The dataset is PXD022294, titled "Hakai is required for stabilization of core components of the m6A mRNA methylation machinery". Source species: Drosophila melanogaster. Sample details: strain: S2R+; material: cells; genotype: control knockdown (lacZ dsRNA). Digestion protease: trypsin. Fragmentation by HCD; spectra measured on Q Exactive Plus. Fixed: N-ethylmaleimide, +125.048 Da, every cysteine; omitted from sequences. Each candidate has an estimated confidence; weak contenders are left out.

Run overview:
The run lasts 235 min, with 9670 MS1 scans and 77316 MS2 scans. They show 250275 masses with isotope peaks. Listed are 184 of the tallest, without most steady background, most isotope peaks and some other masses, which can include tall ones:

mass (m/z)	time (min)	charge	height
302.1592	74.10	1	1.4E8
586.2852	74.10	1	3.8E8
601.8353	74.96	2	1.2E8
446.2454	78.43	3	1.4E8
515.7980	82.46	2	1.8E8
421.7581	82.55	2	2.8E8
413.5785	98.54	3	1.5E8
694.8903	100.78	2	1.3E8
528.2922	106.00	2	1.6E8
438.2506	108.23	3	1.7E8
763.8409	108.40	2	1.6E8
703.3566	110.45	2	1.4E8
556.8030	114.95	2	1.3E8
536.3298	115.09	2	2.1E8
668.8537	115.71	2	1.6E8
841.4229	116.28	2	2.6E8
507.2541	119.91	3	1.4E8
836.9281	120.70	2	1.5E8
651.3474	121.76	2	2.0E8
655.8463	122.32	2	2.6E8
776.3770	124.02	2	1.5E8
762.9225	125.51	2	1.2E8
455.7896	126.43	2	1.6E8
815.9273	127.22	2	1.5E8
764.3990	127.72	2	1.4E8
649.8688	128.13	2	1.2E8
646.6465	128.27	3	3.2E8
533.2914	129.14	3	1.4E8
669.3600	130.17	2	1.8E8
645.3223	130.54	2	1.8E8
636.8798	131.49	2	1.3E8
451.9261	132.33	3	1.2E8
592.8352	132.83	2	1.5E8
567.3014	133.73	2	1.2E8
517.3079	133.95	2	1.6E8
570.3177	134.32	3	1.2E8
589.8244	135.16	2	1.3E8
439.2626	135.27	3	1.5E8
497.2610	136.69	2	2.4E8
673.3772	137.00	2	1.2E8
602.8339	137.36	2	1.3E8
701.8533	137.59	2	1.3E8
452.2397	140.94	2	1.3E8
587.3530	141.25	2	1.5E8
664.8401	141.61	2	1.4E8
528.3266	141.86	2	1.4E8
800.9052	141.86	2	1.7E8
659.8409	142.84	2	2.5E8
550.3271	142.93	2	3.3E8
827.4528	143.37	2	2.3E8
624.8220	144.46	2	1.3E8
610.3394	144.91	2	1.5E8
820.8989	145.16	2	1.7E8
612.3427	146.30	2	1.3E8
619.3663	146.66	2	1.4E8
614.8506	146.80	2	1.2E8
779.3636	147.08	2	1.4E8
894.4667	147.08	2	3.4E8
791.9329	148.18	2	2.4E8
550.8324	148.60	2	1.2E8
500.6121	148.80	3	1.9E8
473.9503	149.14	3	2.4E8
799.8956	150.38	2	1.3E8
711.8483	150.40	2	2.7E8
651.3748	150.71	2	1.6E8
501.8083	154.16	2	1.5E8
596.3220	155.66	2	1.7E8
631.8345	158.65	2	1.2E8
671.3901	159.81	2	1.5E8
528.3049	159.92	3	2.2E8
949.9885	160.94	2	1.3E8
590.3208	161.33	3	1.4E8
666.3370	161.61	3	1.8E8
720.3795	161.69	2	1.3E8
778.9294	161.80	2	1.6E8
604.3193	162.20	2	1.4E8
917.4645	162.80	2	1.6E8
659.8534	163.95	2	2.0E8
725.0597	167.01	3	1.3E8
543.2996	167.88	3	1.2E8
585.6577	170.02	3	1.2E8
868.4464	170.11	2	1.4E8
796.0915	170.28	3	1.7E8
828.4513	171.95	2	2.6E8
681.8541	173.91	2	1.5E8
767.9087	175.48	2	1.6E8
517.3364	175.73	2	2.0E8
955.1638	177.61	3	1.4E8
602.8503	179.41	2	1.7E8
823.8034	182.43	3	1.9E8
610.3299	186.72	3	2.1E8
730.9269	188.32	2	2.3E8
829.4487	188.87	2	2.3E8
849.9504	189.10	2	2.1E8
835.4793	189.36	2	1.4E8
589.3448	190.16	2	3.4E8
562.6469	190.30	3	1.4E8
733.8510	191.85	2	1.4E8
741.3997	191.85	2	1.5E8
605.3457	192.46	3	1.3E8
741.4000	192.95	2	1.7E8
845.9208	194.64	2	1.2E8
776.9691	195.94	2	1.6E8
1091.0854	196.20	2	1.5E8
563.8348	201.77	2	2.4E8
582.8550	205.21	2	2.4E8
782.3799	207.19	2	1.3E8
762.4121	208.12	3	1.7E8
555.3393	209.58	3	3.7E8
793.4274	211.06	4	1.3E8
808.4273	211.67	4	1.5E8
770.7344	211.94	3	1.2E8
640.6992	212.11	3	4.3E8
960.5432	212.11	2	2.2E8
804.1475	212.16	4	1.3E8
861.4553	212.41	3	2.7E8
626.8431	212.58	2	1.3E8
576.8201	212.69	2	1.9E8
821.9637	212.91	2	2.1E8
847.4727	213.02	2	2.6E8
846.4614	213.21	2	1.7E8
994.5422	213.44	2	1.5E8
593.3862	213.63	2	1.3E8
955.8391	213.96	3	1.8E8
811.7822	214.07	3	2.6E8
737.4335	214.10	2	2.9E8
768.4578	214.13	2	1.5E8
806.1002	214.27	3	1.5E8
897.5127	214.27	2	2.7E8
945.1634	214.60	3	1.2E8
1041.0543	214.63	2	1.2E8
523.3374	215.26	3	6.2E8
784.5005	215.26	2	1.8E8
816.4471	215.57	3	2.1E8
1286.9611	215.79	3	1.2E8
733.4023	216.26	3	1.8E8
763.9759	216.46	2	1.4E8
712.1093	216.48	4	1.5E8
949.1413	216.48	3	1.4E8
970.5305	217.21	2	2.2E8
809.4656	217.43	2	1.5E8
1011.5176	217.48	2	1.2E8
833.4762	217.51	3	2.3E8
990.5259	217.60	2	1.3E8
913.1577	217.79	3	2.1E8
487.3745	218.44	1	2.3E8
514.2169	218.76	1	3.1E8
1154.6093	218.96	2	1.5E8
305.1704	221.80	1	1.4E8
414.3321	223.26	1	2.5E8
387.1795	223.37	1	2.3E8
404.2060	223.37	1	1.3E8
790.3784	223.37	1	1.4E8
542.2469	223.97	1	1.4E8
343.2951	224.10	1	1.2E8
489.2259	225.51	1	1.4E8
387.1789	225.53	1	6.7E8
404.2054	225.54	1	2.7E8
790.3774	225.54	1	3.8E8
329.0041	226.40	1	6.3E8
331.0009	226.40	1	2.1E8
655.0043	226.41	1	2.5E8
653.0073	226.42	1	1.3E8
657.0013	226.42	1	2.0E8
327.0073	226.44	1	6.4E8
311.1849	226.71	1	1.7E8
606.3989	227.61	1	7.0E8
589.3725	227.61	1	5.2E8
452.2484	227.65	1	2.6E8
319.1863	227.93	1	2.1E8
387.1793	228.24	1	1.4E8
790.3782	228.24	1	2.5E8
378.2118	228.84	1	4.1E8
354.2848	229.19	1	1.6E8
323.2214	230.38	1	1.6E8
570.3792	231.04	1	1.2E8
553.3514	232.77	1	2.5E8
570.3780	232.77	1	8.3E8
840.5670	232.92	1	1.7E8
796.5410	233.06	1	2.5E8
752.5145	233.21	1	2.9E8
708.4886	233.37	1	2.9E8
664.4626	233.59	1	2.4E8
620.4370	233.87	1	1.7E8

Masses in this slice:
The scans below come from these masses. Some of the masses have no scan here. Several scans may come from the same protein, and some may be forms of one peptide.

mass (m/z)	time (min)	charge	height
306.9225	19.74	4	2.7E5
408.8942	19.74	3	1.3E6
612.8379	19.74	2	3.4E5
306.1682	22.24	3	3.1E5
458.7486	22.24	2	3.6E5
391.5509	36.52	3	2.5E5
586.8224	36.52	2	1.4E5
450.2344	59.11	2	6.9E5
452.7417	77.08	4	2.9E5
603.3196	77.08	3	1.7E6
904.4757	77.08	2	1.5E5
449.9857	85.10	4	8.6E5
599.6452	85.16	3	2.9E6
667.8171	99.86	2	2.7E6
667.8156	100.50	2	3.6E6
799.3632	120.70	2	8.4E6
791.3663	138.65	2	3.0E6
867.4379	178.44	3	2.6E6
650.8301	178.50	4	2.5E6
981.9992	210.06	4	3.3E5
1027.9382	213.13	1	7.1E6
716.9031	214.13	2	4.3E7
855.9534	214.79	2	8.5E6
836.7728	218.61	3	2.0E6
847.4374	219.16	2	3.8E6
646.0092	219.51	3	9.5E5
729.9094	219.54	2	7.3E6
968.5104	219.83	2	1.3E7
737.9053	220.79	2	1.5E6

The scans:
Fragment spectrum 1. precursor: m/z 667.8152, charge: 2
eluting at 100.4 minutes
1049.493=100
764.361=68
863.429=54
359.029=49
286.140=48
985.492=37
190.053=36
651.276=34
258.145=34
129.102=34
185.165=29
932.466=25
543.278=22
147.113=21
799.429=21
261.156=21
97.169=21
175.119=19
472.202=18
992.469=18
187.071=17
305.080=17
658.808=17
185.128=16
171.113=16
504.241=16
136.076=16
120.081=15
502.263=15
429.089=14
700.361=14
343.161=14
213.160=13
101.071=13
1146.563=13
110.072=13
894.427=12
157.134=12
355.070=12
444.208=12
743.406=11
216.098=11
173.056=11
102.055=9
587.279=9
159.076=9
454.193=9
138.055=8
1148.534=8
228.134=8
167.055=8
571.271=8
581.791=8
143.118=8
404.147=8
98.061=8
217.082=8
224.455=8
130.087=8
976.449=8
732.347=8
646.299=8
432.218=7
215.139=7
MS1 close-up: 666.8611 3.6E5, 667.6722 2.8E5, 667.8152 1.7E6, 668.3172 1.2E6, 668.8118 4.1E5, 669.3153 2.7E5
Putative peptide: DGIGEVIM[Oxidation]QDGGK 0.99
Ion assignments:
mz,ion
147.113,y1+
261.156,y3+
504.241,y5+
651.276,y6+
764.361,y7+
863.429,y8+
432.218,y8++
992.469,y9+
1049.493,y10+
581.791,y11++
173.056,b2+
286.140,b3+
343.161,b4+
472.202,b5+
571.271,b6+
129.102,y1-H2O+
130.087,y1-NH3+
587.279,y6-CH4SO+
700.361,y7-CH4SO+
799.429,y8-CH4SO+
985.492,y10-CH4SO+
454.193,b5-H2O+
258.145,a3+
444.208,a5+
543.278,a6+
658.808,p-H2O++
143.118,int(GI-CO)
159.076,int(GE-CO)
171.113,int(GI)
185.165,int(VI-CO)
187.071,int(GE)
213.160,int(VI)
228.134,int(GIG)
101.071,imm(Q)
102.055,imm(E)

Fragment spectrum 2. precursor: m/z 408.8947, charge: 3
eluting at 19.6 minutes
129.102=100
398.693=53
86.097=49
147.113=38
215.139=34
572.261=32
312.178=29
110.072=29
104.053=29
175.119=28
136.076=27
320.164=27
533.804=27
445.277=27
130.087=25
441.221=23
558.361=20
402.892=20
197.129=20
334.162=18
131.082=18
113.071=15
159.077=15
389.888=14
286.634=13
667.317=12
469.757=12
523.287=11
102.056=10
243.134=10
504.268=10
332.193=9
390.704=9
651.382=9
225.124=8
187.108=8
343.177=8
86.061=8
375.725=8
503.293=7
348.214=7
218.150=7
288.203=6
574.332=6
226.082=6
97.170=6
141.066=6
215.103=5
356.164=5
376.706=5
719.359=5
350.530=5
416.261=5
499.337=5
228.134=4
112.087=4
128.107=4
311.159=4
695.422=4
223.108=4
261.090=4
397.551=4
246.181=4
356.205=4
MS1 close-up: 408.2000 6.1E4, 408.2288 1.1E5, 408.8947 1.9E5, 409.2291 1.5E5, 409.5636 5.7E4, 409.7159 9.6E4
Putative peptide: GTKNEHILNAK 0.99
Ion assignments:
mz,ion
147.113,y1+
218.150,y2+
332.193,y3+
445.277,y4+
558.361,y5+
695.422,y6+
348.214,y6++
469.757,y8++
533.804,y9++
356.205,y9+++
389.888,y10+++
159.077,b2+
667.317,b6+
334.162,b6++
390.704,b7++
504.268,b9++
129.102,y1-H2O+
130.087,y1-NH3+
141.066,b2-H2O+
131.082,a2+
402.892,p-H2O+++
86.097,imm(L/I)
102.056,imm(E)
110.072,imm(H)

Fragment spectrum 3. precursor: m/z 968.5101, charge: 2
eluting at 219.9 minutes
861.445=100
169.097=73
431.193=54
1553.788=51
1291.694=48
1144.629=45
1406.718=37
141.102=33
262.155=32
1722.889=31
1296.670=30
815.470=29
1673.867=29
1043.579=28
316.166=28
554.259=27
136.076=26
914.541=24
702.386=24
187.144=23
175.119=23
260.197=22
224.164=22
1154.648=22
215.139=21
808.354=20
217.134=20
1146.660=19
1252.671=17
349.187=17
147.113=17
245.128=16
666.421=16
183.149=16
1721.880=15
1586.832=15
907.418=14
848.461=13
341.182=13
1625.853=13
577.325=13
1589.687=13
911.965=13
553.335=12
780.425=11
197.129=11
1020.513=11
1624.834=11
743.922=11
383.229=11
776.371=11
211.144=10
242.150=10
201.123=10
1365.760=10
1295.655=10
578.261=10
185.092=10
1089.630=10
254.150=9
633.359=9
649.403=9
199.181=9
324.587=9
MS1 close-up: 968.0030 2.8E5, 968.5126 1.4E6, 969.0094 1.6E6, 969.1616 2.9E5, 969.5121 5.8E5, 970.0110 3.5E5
Putative peptide: ITPAFDFTEVICTLLK 0.99
Ion assignments:
mz,ion
147.113,y1+
260.197,y2+
702.386,y5+
815.470,y6+
914.541,y7+
1043.579,y8+
1144.629,y9+
1291.694,y10+
1406.718,y11+
1553.788,y12+
1624.834,y13+
1721.880,y14+
861.445,y14++
911.965,y15++
215.139,b2+
383.229,b4+
197.129,b2-H2O+
187.144,a2+
316.166,int(PAF)
431.193,int(PAFD)
578.261,int(PAFDF)
1722.889,y14+ iso1

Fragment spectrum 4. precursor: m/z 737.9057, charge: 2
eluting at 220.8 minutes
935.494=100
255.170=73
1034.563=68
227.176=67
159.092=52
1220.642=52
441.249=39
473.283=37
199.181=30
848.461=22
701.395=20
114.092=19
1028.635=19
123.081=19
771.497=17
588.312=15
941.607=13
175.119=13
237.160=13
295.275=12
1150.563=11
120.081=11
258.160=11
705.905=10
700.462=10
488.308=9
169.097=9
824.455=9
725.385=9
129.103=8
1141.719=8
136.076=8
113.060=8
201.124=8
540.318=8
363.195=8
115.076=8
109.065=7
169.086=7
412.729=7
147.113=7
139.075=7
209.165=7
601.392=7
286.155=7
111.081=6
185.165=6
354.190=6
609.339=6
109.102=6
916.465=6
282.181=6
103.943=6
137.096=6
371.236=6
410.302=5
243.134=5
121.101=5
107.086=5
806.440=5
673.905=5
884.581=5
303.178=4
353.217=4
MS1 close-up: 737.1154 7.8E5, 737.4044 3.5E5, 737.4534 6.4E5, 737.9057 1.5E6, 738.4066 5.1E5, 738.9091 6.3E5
Putative peptide: [Acetyl]-VLWVSFLDGLQR 0.85
Ion assignments:
mz,ion
175.119,y1+
303.178,y2+
473.283,y4+
588.312,y5+
701.395,y6+
848.461,y7+
935.494,y8+
1034.563,y9+
1220.642,y10+
255.170,b2+
441.249,b3+
540.318,b4+
286.155,y2-NH3+
237.160,b2-H2O+
609.339,b5-H2O+
114.092,a1+
227.176,a2+
120.081,imm(F)
159.092,imm(W)

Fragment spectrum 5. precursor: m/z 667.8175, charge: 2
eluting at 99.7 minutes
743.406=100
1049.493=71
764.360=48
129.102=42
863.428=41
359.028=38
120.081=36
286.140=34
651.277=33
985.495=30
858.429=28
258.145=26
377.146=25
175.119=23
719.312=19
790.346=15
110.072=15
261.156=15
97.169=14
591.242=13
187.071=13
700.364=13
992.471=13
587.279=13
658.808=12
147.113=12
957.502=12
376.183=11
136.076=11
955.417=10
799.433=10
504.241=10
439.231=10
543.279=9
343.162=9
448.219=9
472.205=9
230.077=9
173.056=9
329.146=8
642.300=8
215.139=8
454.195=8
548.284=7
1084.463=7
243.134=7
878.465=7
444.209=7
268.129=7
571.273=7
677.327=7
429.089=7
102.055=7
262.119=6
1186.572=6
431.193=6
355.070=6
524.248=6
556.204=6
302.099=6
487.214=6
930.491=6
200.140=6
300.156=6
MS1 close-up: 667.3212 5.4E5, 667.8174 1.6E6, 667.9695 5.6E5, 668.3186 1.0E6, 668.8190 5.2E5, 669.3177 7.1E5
The same precursor as scan 1. Recurring here: that scan's y1+, y3+, y5+, y6+, y7+, y8+, y9+ and y10+.
Putative peptide: DGIGEVIM[Oxidation]QDGGK 0.99
Ion assignments:
mz,ion
147.113,y1+
261.156,y3+
376.183,y4+
504.241,y5+
651.277,y6+
764.360,y7+
863.428,y8+
992.471,y9+
1049.493,y10+
173.056,b2+
286.140,b3+
343.162,b4+
472.205,b5+
571.273,b6+
129.102,y1-H2O+
487.214,y5-NH3+
587.279,y6-CH4SO+
700.364,y7-CH4SO+
799.433,y8-CH4SO+
985.495,y10-CH4SO+
268.129,b3-H2O+
454.195,b5-H2O+
258.145,a3+
444.209,a5+
543.279,a6+
658.808,p-H2O++
230.077,int(DGG)
300.156,int(IGE)
102.055,imm(E)

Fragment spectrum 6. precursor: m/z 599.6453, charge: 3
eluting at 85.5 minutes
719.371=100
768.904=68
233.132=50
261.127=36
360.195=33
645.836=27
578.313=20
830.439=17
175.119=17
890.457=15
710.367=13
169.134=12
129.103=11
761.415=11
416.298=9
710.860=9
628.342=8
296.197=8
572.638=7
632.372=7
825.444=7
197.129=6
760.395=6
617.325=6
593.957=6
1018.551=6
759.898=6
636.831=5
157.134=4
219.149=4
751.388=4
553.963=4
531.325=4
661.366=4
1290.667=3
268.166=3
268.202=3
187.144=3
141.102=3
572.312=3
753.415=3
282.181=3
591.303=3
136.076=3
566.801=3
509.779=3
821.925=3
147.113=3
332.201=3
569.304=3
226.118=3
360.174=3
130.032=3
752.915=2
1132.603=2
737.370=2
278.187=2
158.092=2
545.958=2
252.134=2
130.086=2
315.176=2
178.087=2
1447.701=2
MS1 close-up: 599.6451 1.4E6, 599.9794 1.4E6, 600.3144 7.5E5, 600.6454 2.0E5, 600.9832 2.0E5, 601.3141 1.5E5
Putative peptide: M[Oxidation]LVFGTNKEETDLKR 0.99
Ion assignments:
mz,ion
175.119,y1+
416.298,y3+
531.325,y4+
632.372,y5+
761.415,y6+
890.457,y7+
1018.551,y8+
509.779,y8++
1132.603,y9+
566.801,y9++
617.325,y10++
1290.667,y11+
645.836,y11++
719.371,y12++
768.904,y13++
825.444,y14++
261.127,b2+
360.195,b3+
158.092,y1-NH3+
636.831,y11-H2O++
710.367,y12-H2O++
710.860,y12-NH3++
759.898,y13-H2O++
760.395,y13-NH3++
197.129,b2-CH4SO+
296.197,b3-CH4SO+
233.132,a2+
332.201,a3+
578.313,p-CH4SO+++

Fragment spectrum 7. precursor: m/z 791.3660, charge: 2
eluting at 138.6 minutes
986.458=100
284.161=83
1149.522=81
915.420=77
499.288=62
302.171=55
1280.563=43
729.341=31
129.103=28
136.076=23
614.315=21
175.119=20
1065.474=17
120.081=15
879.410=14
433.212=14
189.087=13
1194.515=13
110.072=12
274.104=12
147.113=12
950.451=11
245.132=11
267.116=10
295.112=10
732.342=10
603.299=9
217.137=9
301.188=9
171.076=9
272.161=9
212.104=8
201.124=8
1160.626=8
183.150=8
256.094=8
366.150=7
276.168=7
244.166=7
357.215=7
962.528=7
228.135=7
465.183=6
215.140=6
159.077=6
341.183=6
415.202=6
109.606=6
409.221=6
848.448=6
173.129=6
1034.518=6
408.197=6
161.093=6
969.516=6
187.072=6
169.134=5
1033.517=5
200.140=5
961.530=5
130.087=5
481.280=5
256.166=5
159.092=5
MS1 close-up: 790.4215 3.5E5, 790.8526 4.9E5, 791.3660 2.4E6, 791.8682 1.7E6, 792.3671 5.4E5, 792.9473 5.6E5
Putative peptide: STIMYAWDDPTGPK 0.99
Ion assignments:
mz,ion
147.113,y1+
244.166,y2+
301.188,y3+
499.288,y5+
614.315,y6+
729.341,y7+
915.420,y8+
986.458,y9+
1149.522,y10+
1280.563,y11+
189.087,b2+
302.171,b3+
433.212,b4+
129.103,y1-H2O+
130.087,y1-NH3+
481.280,y5-H2O+
171.076,b2-H2O+
284.161,b3-H2O+
415.202,b4-H2O+
161.093,a2+
159.077,int(TG)
215.140,int(TI)
217.137,int(IM-CO)
245.132,int(IM)
267.116,int(MY-CO)
295.112,int(MY)
366.150,int(MYA)
408.197,int(IMY)
136.076,imm(Y)
159.092,imm(W)

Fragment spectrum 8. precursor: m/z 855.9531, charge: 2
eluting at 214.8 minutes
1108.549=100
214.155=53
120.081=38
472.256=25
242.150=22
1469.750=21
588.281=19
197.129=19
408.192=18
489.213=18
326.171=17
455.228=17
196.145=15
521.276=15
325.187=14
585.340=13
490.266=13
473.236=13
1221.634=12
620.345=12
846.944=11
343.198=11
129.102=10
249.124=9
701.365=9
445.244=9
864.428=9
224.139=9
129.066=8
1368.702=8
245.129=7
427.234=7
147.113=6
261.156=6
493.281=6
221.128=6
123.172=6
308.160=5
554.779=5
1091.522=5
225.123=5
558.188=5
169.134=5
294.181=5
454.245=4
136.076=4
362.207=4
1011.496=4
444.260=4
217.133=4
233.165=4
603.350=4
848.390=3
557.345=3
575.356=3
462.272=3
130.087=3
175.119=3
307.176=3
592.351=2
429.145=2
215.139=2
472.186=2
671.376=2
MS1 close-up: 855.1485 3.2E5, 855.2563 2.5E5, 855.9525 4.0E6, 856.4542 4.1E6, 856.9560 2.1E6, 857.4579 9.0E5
Putative peptide: QITFIPFYIVCNK 0.99
Ion assignments:
mz,ion
147.113,y1+
261.156,y2+
489.213,y3+
588.281,y4+
701.365,y5+
864.428,y6+
1011.496,y7+
1108.549,y8+
554.779,y8++
1221.634,y9+
1368.702,y10+
1469.750,y11+
242.150,b2+
343.198,b3+
490.266,b4+
603.350,b5+
129.102,y1-H2O+
130.087,y1-NH3+
472.186,y3-NH3+
1091.522,y8-NH3+
224.139,b2-H2O+
225.123,b2-NH3+
325.187,b3-H2O+
326.171,b3-NH3+
472.256,b4-H2O+
473.236,b4-NH3+
585.340,b5-H2O+
214.155,a2+
462.272,a4+
575.356,a5+
846.944,p-H2O++
197.129,int(IT-H2O)
215.139,int(IT)
217.133,int(PF-CO)
221.128,int(TF-CO)
245.129,int(PF)
249.124,int(TF)
362.207,int(ITF)
408.192,int(PFY)
521.276,int(IPFY)
620.345,int(PFYIV)
120.081,imm(F)
136.076,imm(Y)

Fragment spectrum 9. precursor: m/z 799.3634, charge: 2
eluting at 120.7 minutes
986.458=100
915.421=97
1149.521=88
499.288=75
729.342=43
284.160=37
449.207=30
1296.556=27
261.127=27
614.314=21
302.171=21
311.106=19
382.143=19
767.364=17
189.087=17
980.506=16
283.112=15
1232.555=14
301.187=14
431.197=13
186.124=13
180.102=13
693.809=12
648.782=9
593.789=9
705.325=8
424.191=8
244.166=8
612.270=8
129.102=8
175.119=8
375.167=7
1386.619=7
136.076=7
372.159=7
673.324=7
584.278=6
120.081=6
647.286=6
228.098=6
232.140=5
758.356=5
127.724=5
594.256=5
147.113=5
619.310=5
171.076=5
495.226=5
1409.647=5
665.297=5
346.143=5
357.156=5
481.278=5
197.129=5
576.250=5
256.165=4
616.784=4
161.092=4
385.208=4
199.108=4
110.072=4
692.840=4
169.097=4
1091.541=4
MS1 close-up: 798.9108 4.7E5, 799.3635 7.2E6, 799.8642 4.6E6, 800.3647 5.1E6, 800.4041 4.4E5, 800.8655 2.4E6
Relative to scan 7, the neutral mass is about 15.99 Da heavier. The peaks in common include scan 7's y2+, y3+, y5+, y6+, y7+, y8+, y9+ and y10+. Moved by the same mass: that scan's b4+ to 449.207, y11+ to 1296.556.
Putative peptide: STIM[Oxidation]YAWDDPTGPK 0.99
Ion assignments:
mz,ion
147.113,y1+
244.166,y2+
301.187,y3+
499.288,y5+
614.314,y6+
729.342,y7+
915.421,y8+
986.458,y9+
1149.521,y10+
1296.556,y11+
648.782,y11++
1409.647,y12+
705.325,y12++
189.087,b2+
302.171,b3+
449.207,b4+
612.270,b5+
129.102,y1-H2O+
385.208,y4-NH3+
481.278,y5-H2O+
1232.555,y11-CH4SO+
616.784,y11-CH4SO++
673.324,y12-CH4SO++
171.076,b2-H2O+
284.160,b3-H2O+
431.197,b4-H2O+
594.256,b5-H2O+
619.310,b6-CH4SO+
665.297,b6-H2O+
161.092,a2+
584.278,a5+
767.364,p-CH4SO++
199.108,int(PT)
261.127,int(IM[Oxidation])
283.112,int(M[Oxidation]Y-CO)
311.106,int(M[Oxidation]Y)
382.143,int(M[Oxidation]YA)
424.191,int(IM[Oxidation]Y)
495.226,int(IM[Oxidation]YA)
136.076,imm(Y)

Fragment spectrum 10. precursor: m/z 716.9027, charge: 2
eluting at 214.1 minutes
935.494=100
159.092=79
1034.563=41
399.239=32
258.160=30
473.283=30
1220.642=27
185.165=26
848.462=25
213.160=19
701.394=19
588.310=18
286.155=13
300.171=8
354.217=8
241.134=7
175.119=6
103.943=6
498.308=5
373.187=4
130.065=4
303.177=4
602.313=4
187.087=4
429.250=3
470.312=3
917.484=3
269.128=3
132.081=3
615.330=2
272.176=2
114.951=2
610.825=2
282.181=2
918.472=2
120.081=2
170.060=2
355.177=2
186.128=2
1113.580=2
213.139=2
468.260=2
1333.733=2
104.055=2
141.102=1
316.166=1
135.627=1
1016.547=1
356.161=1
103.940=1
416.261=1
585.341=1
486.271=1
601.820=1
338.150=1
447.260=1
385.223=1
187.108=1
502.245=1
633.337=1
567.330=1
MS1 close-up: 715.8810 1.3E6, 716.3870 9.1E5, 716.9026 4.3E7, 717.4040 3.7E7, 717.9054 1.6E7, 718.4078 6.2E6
Compared with scan 4, the neutral mass is about 42.01 Da lighter. The peaks in common include that scan's y2+, y4+, y5+, y6+, y7+, y8+, y9+ and y10+. Moved by the same mass: scan 4's b2+ to 213.160, b3+ to 399.239, b4+ to 498.308.
Putative peptide: VLWVSFLDGLQR 0.99
Ion assignments:
mz,ion
175.119,y1+
303.177,y2+
416.261,y3+
473.283,y4+
588.310,y5+
701.394,y6+
848.462,y7+
935.494,y8+
1034.563,y9+
1220.642,y10+
610.825,y10++
1333.733,y11+
213.160,b2+
399.239,b3+
498.308,b4+
585.341,b5+
917.484,y8-H2O+
918.472,y8-NH3+
1016.547,y9-H2O+
601.820,y10-H2O++
602.313,y10-NH3++
567.330,b5-H2O+
185.165,a2+
470.312,a4+
187.108,int(VS)
258.160,int(WV-CO)
272.176,int(LW-CO)
286.155,int(WV)
300.171,int(LW)
355.177,int(WVS-H2O)
373.187,int(WVS)
447.260,int(VSFL)
486.271,int(LWVS)
120.081,imm(F)
159.092,imm(W)

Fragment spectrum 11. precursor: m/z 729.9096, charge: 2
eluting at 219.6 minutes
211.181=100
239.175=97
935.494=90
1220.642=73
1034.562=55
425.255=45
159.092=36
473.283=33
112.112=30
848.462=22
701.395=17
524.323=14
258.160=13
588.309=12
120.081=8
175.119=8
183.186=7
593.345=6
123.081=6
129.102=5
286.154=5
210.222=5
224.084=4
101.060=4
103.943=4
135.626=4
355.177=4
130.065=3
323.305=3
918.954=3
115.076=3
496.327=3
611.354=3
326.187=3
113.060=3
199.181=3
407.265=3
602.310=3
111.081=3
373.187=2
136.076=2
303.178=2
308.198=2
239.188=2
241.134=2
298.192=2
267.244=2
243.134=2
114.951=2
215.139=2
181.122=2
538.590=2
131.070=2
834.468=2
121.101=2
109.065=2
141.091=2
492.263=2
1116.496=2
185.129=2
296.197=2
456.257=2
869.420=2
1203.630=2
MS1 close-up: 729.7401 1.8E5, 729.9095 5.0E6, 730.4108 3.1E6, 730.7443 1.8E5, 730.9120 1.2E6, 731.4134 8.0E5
Against scan 10, the neutral mass is about 26.01 Da heavier. Shared peaks include scan 10's y2+, y4+, y5+, y6+, y7+, y8+, y9+ and y10+. Moved by the same mass: that scan's b2+ to 239.175, b3+ to 425.255, b4+ to 524.323, b5+ to 611.354.
Putative peptide: [Delta:H(2)C(2)]-VLWVSFLDGLQR 0.85
Ion assignments:
mz,ion
175.119,y1+
303.178,y2+
473.283,y4+
588.309,y5+
701.395,y6+
848.462,y7+
935.494,y8+
1034.562,y9+
1220.642,y10+
239.175,b2+
425.255,b3+
524.323,b4+
611.354,b5+
286.154,y2-NH3+
456.257,y4-NH3+
602.310,y10-NH3++
593.345,b5-H2O+
211.181,a2+
496.327,a4+
355.177,int(WVS-H2O)
373.187,int(WVS)
120.081,imm(F)
159.092,imm(W)

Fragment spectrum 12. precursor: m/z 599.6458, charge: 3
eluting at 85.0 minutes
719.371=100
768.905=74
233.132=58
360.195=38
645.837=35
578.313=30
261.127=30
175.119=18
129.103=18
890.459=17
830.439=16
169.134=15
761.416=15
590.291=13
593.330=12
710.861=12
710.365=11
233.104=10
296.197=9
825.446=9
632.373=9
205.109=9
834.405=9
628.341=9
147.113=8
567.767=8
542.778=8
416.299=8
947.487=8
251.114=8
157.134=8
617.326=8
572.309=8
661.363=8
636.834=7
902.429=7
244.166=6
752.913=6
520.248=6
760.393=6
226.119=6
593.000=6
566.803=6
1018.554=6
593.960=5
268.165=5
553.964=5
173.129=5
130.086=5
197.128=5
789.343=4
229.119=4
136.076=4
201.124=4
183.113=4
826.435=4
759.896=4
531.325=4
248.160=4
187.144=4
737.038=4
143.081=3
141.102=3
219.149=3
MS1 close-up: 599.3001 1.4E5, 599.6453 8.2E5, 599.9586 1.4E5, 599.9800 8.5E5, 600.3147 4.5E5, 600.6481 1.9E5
Same precursor as scan 6 and at about the same time. The peaks in common include scan 6's y7+, y8+, y9++, y10++, y11++, y12++, y13++ and y14++.
Putative peptide: M[Oxidation]LVFGTNKEETDLKR 0.99
Ion assignments:
mz,ion
175.119,y1+
416.299,y3+
531.325,y4+
632.373,y5+
761.416,y6+
890.459,y7+
1018.554,y8+
566.803,y9++
617.326,y10++
645.837,y11++
719.371,y12++
768.905,y13++
825.446,y14++
261.127,b2+
360.195,b3+
636.834,y11-H2O++
710.365,y12-H2O++
710.861,y12-NH3++
759.896,y13-H2O++
760.393,y13-NH3++
197.128,b2-CH4SO+
296.197,b3-CH4SO+
233.132,a2+
578.313,p-CH4SO+++
201.124,int(DL-CO)
229.119,int(DL)

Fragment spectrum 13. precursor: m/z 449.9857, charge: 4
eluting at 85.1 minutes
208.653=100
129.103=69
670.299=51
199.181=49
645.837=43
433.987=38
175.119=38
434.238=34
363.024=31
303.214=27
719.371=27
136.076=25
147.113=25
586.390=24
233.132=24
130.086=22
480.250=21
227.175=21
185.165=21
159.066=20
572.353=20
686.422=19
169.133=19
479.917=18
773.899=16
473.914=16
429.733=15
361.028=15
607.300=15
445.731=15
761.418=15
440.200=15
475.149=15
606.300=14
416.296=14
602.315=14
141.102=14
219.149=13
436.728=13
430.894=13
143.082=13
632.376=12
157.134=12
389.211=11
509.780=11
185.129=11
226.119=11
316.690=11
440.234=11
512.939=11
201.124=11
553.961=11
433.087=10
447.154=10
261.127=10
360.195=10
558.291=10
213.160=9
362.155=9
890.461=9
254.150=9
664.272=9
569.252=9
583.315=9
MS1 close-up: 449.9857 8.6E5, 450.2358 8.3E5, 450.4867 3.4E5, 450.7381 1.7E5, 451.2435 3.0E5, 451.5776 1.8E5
The same neutral mass as scan 6, in a different charge state and at about the same time. The peaks in common include that scan's y1+, y3+, y5+, y6+, y7+, y8++, y11++ and y12++.
Putative peptide: M[Oxidation]LVFGTNKEETDLKR 0.99
Ion assignments:
mz,ion
175.119,y1+
303.214,y2+
416.296,y3+
208.653,y3++
632.376,y5+
316.690,y5++
761.418,y6+
890.461,y7+
445.731,y7++
509.780,y8++
645.837,y11++
430.894,y11+++
719.371,y12++
479.917,y12+++
512.939,y13+++
261.127,b2+
360.195,b3+
436.728,y7-H2O++
558.291,y9-NH3++
233.132,a2+
433.987,p-CH4SO++++
434.238,p-CH4SO++++ iso1
480.250,y12+++ iso1

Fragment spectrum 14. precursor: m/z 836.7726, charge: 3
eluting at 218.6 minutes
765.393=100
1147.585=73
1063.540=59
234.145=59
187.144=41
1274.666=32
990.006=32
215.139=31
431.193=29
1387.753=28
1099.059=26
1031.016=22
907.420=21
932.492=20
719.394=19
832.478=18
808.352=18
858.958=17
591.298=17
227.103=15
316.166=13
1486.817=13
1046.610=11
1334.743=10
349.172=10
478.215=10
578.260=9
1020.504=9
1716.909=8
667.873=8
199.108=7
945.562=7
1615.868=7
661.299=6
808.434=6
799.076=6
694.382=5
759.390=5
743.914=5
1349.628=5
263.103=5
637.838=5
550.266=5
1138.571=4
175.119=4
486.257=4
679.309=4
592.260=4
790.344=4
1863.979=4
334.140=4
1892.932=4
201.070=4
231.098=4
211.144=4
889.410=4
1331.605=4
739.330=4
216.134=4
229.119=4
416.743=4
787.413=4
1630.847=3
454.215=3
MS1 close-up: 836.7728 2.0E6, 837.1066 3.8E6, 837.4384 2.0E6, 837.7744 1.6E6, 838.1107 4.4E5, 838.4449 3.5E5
Compared with scan 3, the neutral mass is about 572.29 Da heavier. Shared peaks include that scan's b2+. Shifted by that mass: that scan's y1+ to 719.394 (y6+ here), y2+ to 832.478 (y7+ here), y5+ to 1274.666 (y10+ here), y6+ to 1387.753 (y11+ here), y7+ to 1486.817 (y12+ here).
Putative peptide: ITPAFDFTEVICTLLKLEDSK 0.99
Ion assignments:
mz,ion
234.145,y2+
349.172,y3+
478.215,y4+
591.298,y5+
719.394,y6+
832.478,y7+
416.743,y7++
945.562,y8+
1046.610,y9+
1274.666,y10+
637.838,y10++
1387.753,y11+
694.382,y11++
1486.817,y12+
743.914,y12++
1615.868,y13+
808.434,y13++
1716.909,y14+
858.958,y14++
1863.979,y15+
932.492,y15++
990.006,y16++
1063.540,y17++
1099.059,y18++
1147.585,y19++
765.393,y19+++
799.076,y20+++
215.139,b2+
216.134,y2-H2O+
231.098,y4-NH3++
1138.571,y19-H2O++
187.144,a2+
199.108,int(TP)
229.119,int(EV)
263.103,int(FD)
316.166,int(PAF)
334.140,int(AFD)
431.193,int(PAFD)
486.257,int(KLED)
578.260,int(PAFDF)
679.309,int(PAFDFT)

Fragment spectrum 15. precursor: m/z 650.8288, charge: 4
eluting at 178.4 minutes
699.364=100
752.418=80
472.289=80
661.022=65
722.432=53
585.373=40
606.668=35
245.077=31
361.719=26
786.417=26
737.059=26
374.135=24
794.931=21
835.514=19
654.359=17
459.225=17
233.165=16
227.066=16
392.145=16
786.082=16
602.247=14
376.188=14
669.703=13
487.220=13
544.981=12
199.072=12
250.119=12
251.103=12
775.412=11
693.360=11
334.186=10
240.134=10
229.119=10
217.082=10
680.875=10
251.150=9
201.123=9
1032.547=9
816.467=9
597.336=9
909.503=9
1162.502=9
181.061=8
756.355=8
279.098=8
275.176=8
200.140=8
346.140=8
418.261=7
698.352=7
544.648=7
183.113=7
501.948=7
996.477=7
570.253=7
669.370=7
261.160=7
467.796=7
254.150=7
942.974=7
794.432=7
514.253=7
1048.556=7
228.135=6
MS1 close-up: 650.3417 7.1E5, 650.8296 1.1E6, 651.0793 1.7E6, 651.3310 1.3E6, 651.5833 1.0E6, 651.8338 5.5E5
Putative peptide: EDFLDYGEKPVNSGDVLHLPTVR 0.99
Ion assignments:
mz,ion
472.289,y4+
585.373,y5+
722.432,y6+
361.719,y6++
835.514,y7+
418.261,y7++
467.796,y8++
597.336,y11++
654.359,y12++
752.418,y14++
501.948,y14+++
816.467,y15++
544.648,y15+++
909.503,y17++
606.668,y17+++
661.022,y18+++
699.364,y19+++
737.059,y20+++
786.082,y21+++
245.077,b2+
392.145,b3+
228.135,y4-NH3++
227.066,b2-H2O+
374.135,b3-H2O+
487.220,b4-H2O+
602.247,b5-H2O+
217.082,a2+
183.113,int(TV-H2O)
201.123,int(TV)
229.119,int(LD)
233.165,int(FL-CO)
251.103,int(DY-CO)
251.150,int(LH)
261.160,int(FL)
279.098,int(DY)
376.188,int(DFL)
570.253,int(PVNSGD)
544.981,y15+++ iso1
786.417,y21+++ iso1

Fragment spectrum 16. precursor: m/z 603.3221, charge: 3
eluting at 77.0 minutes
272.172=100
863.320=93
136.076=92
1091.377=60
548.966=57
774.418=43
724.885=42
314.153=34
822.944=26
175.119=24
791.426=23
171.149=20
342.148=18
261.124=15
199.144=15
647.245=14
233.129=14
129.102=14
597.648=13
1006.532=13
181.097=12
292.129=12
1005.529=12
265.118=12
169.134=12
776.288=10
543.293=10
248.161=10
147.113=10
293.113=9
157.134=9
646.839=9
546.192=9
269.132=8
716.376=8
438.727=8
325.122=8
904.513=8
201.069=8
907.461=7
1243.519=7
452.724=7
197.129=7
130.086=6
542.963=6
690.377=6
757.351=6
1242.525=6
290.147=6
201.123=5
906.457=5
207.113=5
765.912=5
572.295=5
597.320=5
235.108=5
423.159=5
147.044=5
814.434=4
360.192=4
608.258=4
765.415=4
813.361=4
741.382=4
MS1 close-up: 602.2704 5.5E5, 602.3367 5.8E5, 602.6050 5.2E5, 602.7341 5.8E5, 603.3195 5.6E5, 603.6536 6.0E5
Putative peptide: YPVGVHNHLTQNSLTK 0.99
Ion assignments:
mz,ion
147.113,y1+
248.161,y2+
690.377,y6+
791.426,y7+
904.513,y8+
646.839,y11++
724.885,y13++
774.418,y14++
822.944,y15++
548.966,y15+++
261.124,b2+
360.192,b3+
452.724,b8++
129.102,y1-H2O+
130.086,y1-NH3+
716.376,y13-NH3++
765.415,y14-H2O++
765.912,y14-NH3++
814.434,y15-NH3++
233.129,a2+
597.320,p-H2O+++
597.648,p-NH3+++
136.076,imm(Y)

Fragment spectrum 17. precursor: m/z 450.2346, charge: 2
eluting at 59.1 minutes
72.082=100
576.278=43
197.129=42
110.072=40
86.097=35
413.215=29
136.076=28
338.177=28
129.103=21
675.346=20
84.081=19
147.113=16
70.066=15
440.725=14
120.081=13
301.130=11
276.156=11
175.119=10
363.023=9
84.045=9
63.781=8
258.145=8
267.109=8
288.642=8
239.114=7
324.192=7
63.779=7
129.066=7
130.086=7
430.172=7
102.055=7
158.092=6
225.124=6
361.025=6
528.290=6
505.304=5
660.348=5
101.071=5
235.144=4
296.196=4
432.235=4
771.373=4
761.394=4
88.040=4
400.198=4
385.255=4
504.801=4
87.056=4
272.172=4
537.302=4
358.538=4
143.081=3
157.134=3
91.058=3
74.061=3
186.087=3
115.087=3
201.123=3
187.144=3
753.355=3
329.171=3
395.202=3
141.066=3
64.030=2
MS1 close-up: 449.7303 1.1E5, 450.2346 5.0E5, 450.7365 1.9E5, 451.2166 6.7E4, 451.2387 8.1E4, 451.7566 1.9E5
Putative peptide: [Gln->pyro-Glu]-QIVYHEK 0.99
Ion assignments:
mz,ion
147.113,y1+
276.156,y2+
413.215,y3+
576.278,y4+
288.642,y4++
675.346,y5+
338.177,y5++
225.124,b2+
324.192,b3+
753.355,b6+
129.103,y1-H2O+
130.086,y1-NH3+
258.145,y2-H2O+
395.202,y3-H2O+
329.171,y5-H2O++
84.045,a1+
197.129,a2+
296.196,a3+
239.114,int(HE-CO)
267.109,int(HE)
301.130,int(YH)
400.198,int(VYH)
430.172,int(YHE)
72.082,imm(V)
84.081,imm(K-NH3)
86.097,imm(L/I)
101.071,imm(Q)
102.055,imm(E)
110.072,imm(H)
136.076,imm(Y)

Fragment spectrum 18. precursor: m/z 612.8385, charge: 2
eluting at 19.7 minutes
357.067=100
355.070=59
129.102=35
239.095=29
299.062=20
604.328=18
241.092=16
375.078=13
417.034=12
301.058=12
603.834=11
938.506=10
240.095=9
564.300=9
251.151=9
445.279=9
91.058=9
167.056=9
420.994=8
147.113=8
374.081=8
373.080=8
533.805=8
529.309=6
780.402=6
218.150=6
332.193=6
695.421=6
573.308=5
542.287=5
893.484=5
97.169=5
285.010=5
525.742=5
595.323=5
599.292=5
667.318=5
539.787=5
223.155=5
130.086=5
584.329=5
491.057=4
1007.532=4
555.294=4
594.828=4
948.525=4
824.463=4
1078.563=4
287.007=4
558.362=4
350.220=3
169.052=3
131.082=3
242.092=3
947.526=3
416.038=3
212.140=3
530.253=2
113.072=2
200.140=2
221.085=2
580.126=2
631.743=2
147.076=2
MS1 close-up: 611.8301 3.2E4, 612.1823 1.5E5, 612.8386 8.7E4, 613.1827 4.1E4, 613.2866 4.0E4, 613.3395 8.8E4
The same neutral mass as scan 2, in a different charge state and at about the same time. Recurring here: that scan's b6+, y1+, y2+, y3+, y4+, y5+, y6+ and y9++.
Putative peptide: GTKNEHILNAK 0.99
Ion assignments:
mz,ion
147.113,y1+
218.150,y2+
332.193,y3+
445.279,y4+
558.362,y5+
695.421,y6+
824.463,y7+
938.506,y8+
533.805,y9++
584.329,y10++
530.253,b5+
667.318,b6+
780.402,b7+
893.484,b8+
1007.532,b9+
1078.563,b10+
539.787,b10++
129.102,y1-H2O+
130.086,y1-NH3+
200.140,y2-H2O+
131.082,a2+
603.834,p-H2O++
604.328,p-NH3++

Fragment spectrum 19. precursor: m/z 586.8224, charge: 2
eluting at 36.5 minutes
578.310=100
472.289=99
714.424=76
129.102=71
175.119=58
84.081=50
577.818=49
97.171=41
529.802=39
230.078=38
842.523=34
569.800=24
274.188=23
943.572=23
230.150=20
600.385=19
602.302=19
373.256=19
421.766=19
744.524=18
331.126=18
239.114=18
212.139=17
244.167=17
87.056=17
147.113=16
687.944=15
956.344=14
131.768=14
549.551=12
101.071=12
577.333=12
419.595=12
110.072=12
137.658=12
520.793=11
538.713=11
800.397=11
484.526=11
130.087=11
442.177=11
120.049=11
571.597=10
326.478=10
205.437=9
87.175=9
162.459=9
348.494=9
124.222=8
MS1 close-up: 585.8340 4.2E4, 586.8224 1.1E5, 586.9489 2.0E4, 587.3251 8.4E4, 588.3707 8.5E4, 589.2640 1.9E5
Putative peptide: NDTKNNLVVR 0.99
Ion assignments:
mz,ion
175.119,y1+
274.188,y2+
373.256,y3+
600.385,y5+
714.424,y6+
842.523,y7+
421.766,y7++
943.572,y8+
472.289,y8++
529.802,y9++
230.078,b2+
331.126,b3+
800.397,b7+
520.793,y9-H2O++
87.056,a1+
577.818,p-H2O++
578.310,p-NH3++
212.139,int(TK-H2O)
230.150,int(TK)
84.081,imm(K-NH3)

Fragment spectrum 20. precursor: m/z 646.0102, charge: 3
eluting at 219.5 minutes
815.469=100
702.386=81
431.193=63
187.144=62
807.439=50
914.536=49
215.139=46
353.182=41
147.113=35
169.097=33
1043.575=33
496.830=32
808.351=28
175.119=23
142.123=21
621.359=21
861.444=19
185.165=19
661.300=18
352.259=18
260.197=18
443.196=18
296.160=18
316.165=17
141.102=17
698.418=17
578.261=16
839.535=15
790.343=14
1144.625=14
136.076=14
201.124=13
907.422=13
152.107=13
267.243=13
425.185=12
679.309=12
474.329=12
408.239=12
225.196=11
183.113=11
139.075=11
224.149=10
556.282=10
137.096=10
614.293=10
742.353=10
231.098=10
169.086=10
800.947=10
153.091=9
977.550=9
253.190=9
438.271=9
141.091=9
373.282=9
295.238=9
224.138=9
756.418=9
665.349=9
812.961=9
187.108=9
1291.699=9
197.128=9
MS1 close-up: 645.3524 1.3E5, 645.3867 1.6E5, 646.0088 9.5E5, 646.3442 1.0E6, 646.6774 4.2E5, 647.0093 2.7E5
Same neutral mass as scan 3, in a different charge state and at about the same time. The peaks in common include that scan's y2+, y5+, y6+, y7+, y8+, y9+, y10+ and y14++.
Putative peptide: ITPAFDFTEVICTLLK 0.99
Ion assignments:
mz,ion
147.113,y1+
260.197,y2+
373.282,y3+
187.144,y3++
474.329,y4+
702.386,y5+
815.469,y6+
408.239,y6++
914.536,y7+
1043.575,y8+
1144.625,y9+
1291.699,y10+
861.444,y14++
215.139,b2+
197.128,b2-H2O+
316.165,int(PAF)
425.185,int(ICT-H2O)
431.193,int(PAFD)
443.196,int(ICT)
556.282,int(ICTL)
578.261,int(PAFDF)
679.309,int(PAFDFT)

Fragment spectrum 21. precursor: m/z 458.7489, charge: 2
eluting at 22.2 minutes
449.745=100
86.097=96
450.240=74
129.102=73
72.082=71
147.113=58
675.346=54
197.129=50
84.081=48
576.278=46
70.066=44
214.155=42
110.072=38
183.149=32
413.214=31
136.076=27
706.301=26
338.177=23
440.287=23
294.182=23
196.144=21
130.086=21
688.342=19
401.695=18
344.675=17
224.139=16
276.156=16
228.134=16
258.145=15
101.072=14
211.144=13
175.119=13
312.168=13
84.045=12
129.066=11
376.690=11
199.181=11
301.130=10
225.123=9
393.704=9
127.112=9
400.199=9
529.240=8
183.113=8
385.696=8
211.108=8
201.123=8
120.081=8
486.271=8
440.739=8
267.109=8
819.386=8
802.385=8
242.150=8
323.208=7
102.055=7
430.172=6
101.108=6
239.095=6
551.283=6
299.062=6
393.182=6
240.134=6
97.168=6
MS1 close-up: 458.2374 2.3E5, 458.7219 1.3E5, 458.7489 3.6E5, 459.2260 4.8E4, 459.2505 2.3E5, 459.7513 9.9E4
Against scan 17, this peptide measures about 17.03 Da heavier. Recurring here: that scan's y1+, y2+, y3+, y4+, y5+ and y5++. Shifted by that mass: scan 17's b2+ to 242.150.
Putative peptide: QIVYHEK 0.99
Ion assignments:
mz,ion
147.113,y1+
276.156,y2+
413.214,y3+
576.278,y4+
675.346,y5+
338.177,y5++
242.150,b2+
385.696,b6++
129.102,y1-H2O+
130.086,y1-NH3+
258.145,y2-H2O+
224.139,b2-H2O+
225.123,b2-NH3+
323.208,b3-H2O+
486.271,b4-H2O+
312.168,b5-H2O++
376.690,b6-H2O++
101.072,a1+
214.155,a2+
449.745,p-H2O++
267.109,int(HE)
301.130,int(YH)
400.199,int(VYH)
430.172,int(YHE)
529.240,int(VYHE)
72.082,imm(V)
84.045,imm(E-H2O)
84.081,imm(K-NH3)
86.097,imm(L/I)
101.108,imm(K)
102.055,imm(E)
110.072,imm(H)
136.076,imm(Y)

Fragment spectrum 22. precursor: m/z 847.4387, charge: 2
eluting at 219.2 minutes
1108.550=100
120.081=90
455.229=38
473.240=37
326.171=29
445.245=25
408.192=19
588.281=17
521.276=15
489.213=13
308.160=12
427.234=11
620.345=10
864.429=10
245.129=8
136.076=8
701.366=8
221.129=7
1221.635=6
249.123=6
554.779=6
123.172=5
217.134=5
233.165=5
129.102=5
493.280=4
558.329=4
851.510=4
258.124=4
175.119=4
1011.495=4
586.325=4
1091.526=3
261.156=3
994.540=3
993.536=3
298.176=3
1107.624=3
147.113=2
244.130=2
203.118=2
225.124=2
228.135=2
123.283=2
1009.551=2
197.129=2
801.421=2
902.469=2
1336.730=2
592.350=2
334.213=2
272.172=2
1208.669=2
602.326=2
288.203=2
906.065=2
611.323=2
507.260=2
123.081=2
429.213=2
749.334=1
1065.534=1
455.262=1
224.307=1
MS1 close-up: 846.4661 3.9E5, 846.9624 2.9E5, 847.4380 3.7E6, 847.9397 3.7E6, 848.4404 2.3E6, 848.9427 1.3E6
Relative to scan 8, the neutral mass is about 17.03 Da lighter. The peaks in common include scan 8's y3+, y4+, y5+, y6+, y7+, y8+, y8++ and y9+. Moved by the same mass: scan 8's b2+ to 225.124, b3+ to 326.171, b4+ to 473.240, b5+ to 586.325.
Putative peptide: [Gln->pyro-Glu]-QITFIPFYIVCNK 0.99
Ion assignments:
mz,ion
147.113,y1+
261.156,y2+
489.213,y3+
588.281,y4+
701.366,y5+
864.429,y6+
1011.495,y7+
1108.550,y8+
554.779,y8++
1221.635,y9+
611.323,y9++
225.124,b2+
326.171,b3+
473.240,b4+
586.325,b5+
129.102,y1-H2O+
244.130,y2-NH3+
1091.526,y8-NH3+
308.160,b3-H2O+
455.229,b4-H2O+
197.129,a2+
298.176,a3+
445.245,a4+
558.329,a5+
217.134,int(PF-CO)
221.129,int(TF-CO)
245.129,int(PF)
249.123,int(TF)
408.192,int(PFY)
521.276,int(IPFY)
620.345,int(PFYIV)
120.081,imm(F)
136.076,imm(Y)

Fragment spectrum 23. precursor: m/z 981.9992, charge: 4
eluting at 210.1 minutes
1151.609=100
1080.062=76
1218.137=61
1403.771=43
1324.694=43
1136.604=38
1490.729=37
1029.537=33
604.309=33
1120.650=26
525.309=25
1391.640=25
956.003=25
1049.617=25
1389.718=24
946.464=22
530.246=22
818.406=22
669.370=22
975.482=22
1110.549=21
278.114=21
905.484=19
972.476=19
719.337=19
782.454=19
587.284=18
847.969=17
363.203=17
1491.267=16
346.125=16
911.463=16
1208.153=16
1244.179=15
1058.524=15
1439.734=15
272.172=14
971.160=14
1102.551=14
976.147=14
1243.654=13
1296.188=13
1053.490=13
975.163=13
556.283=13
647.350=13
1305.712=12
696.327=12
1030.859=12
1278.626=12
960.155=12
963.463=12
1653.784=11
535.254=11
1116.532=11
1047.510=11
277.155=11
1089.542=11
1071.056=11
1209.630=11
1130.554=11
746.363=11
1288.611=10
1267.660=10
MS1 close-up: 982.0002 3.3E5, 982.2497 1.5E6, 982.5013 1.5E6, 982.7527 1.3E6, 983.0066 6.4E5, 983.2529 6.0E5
Putative peptide: YGGINVDVQTTEGGVYITFTDYKPADAPGLLINHTGK 0.99
Ion assignments:
mz,ion
556.283,y5+
669.370,y6+
782.454,y7+
1049.617,y10+
525.309,y10++
1120.650,y11+
1403.771,y14+
847.969,y16++
905.484,y17++
956.003,y18++
1029.537,y19++
1080.062,y20++
1136.604,y21++
1218.137,y22++
1267.660,y23++
1296.188,y24++
1324.694,y25++
1439.734,y27++
960.155,y27+++
278.114,b3+
604.309,b6+
719.337,b7+
818.406,b8+
946.464,b9+
1047.510,b10+
1391.640,b14+
1490.729,b15+
1653.784,b16+
1071.056,y20-H2O++
1209.630,y22-NH3++
587.284,b6-NH3+
1130.554,b11-H2O+
277.155,int(YI)

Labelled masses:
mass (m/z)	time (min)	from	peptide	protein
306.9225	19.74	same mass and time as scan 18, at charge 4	GTKNEHILNAK	Vps13
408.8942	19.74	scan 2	GTKNEHILNAK	Vps13
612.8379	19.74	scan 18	GTKNEHILNAK	Vps13
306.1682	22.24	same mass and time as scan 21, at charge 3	QIVYHEK	Vps13
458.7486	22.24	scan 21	QIVYHEK	Vps13
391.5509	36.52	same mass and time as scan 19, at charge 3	NDTKNNLVVR	Vps13
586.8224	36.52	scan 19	NDTKNNLVVR	Vps13
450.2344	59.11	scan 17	[Gln->pyro-Glu]-QIVYHEK	Vps13
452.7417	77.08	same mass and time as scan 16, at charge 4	YPVGVHNHLTQNSLTK	Vps13
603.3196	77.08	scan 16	YPVGVHNHLTQNSLTK	Vps13
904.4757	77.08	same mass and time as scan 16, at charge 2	YPVGVHNHLTQNSLTK	Vps13
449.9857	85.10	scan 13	M[Oxidation]LVFGTNKEETDLKR	Vps13
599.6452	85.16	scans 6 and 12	M[Oxidation]LVFGTNKEETDLKR	Vps13
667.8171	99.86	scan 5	DGIGEVIM[Oxidation]QDGGK	Vps13
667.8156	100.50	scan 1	DGIGEVIM[Oxidation]QDGGK	Vps13
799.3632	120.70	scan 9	STIM[Oxidation]YAWDDPTGPK	Vps13
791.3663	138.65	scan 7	STIMYAWDDPTGPK	Vps13
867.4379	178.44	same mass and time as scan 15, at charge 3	EDFLDYGEKPVNSGDVLHLPTVR	Vps13
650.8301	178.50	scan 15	EDFLDYGEKPVNSGDVLHLPTVR	Vps13
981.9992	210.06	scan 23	YGGINVDVQTTEGGVYITFTDYKPADAPGLLINHTGK	Vps13
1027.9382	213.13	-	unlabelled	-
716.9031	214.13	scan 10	VLWVSFLDGLQR	Vps13
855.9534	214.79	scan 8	QITFIPFYIVCNK	Vps13
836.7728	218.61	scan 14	ITPAFDFTEVICTLLKLEDSK	Vps13
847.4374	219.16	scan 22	[Gln->pyro-Glu]-QITFIPFYIVCNK	Vps13
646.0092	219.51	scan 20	ITPAFDFTEVICTLLK	Vps13
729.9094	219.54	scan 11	[Delta:H(2)C(2)]-VLWVSFLDGLQR	Vps13
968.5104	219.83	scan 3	ITPAFDFTEVICTLLK	Vps13
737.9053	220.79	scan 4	[Acetyl]-VLWVSFLDGLQR	Vps13

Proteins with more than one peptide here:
- Scans 1, 2, 3, 4, 5, 6, 7, 8, 9, 10, 11, 12, 13, 14, 15, 16, 17, 18, 19, 20, 21, 22 and 23: 13 peptides of Intermembrane lipid transfer protein Vps13 (Vps13, A1Z713). These scans cover residues 2261-2283, 2437-2465, 2497-2506 and 2511-2640 of its 3321 residues.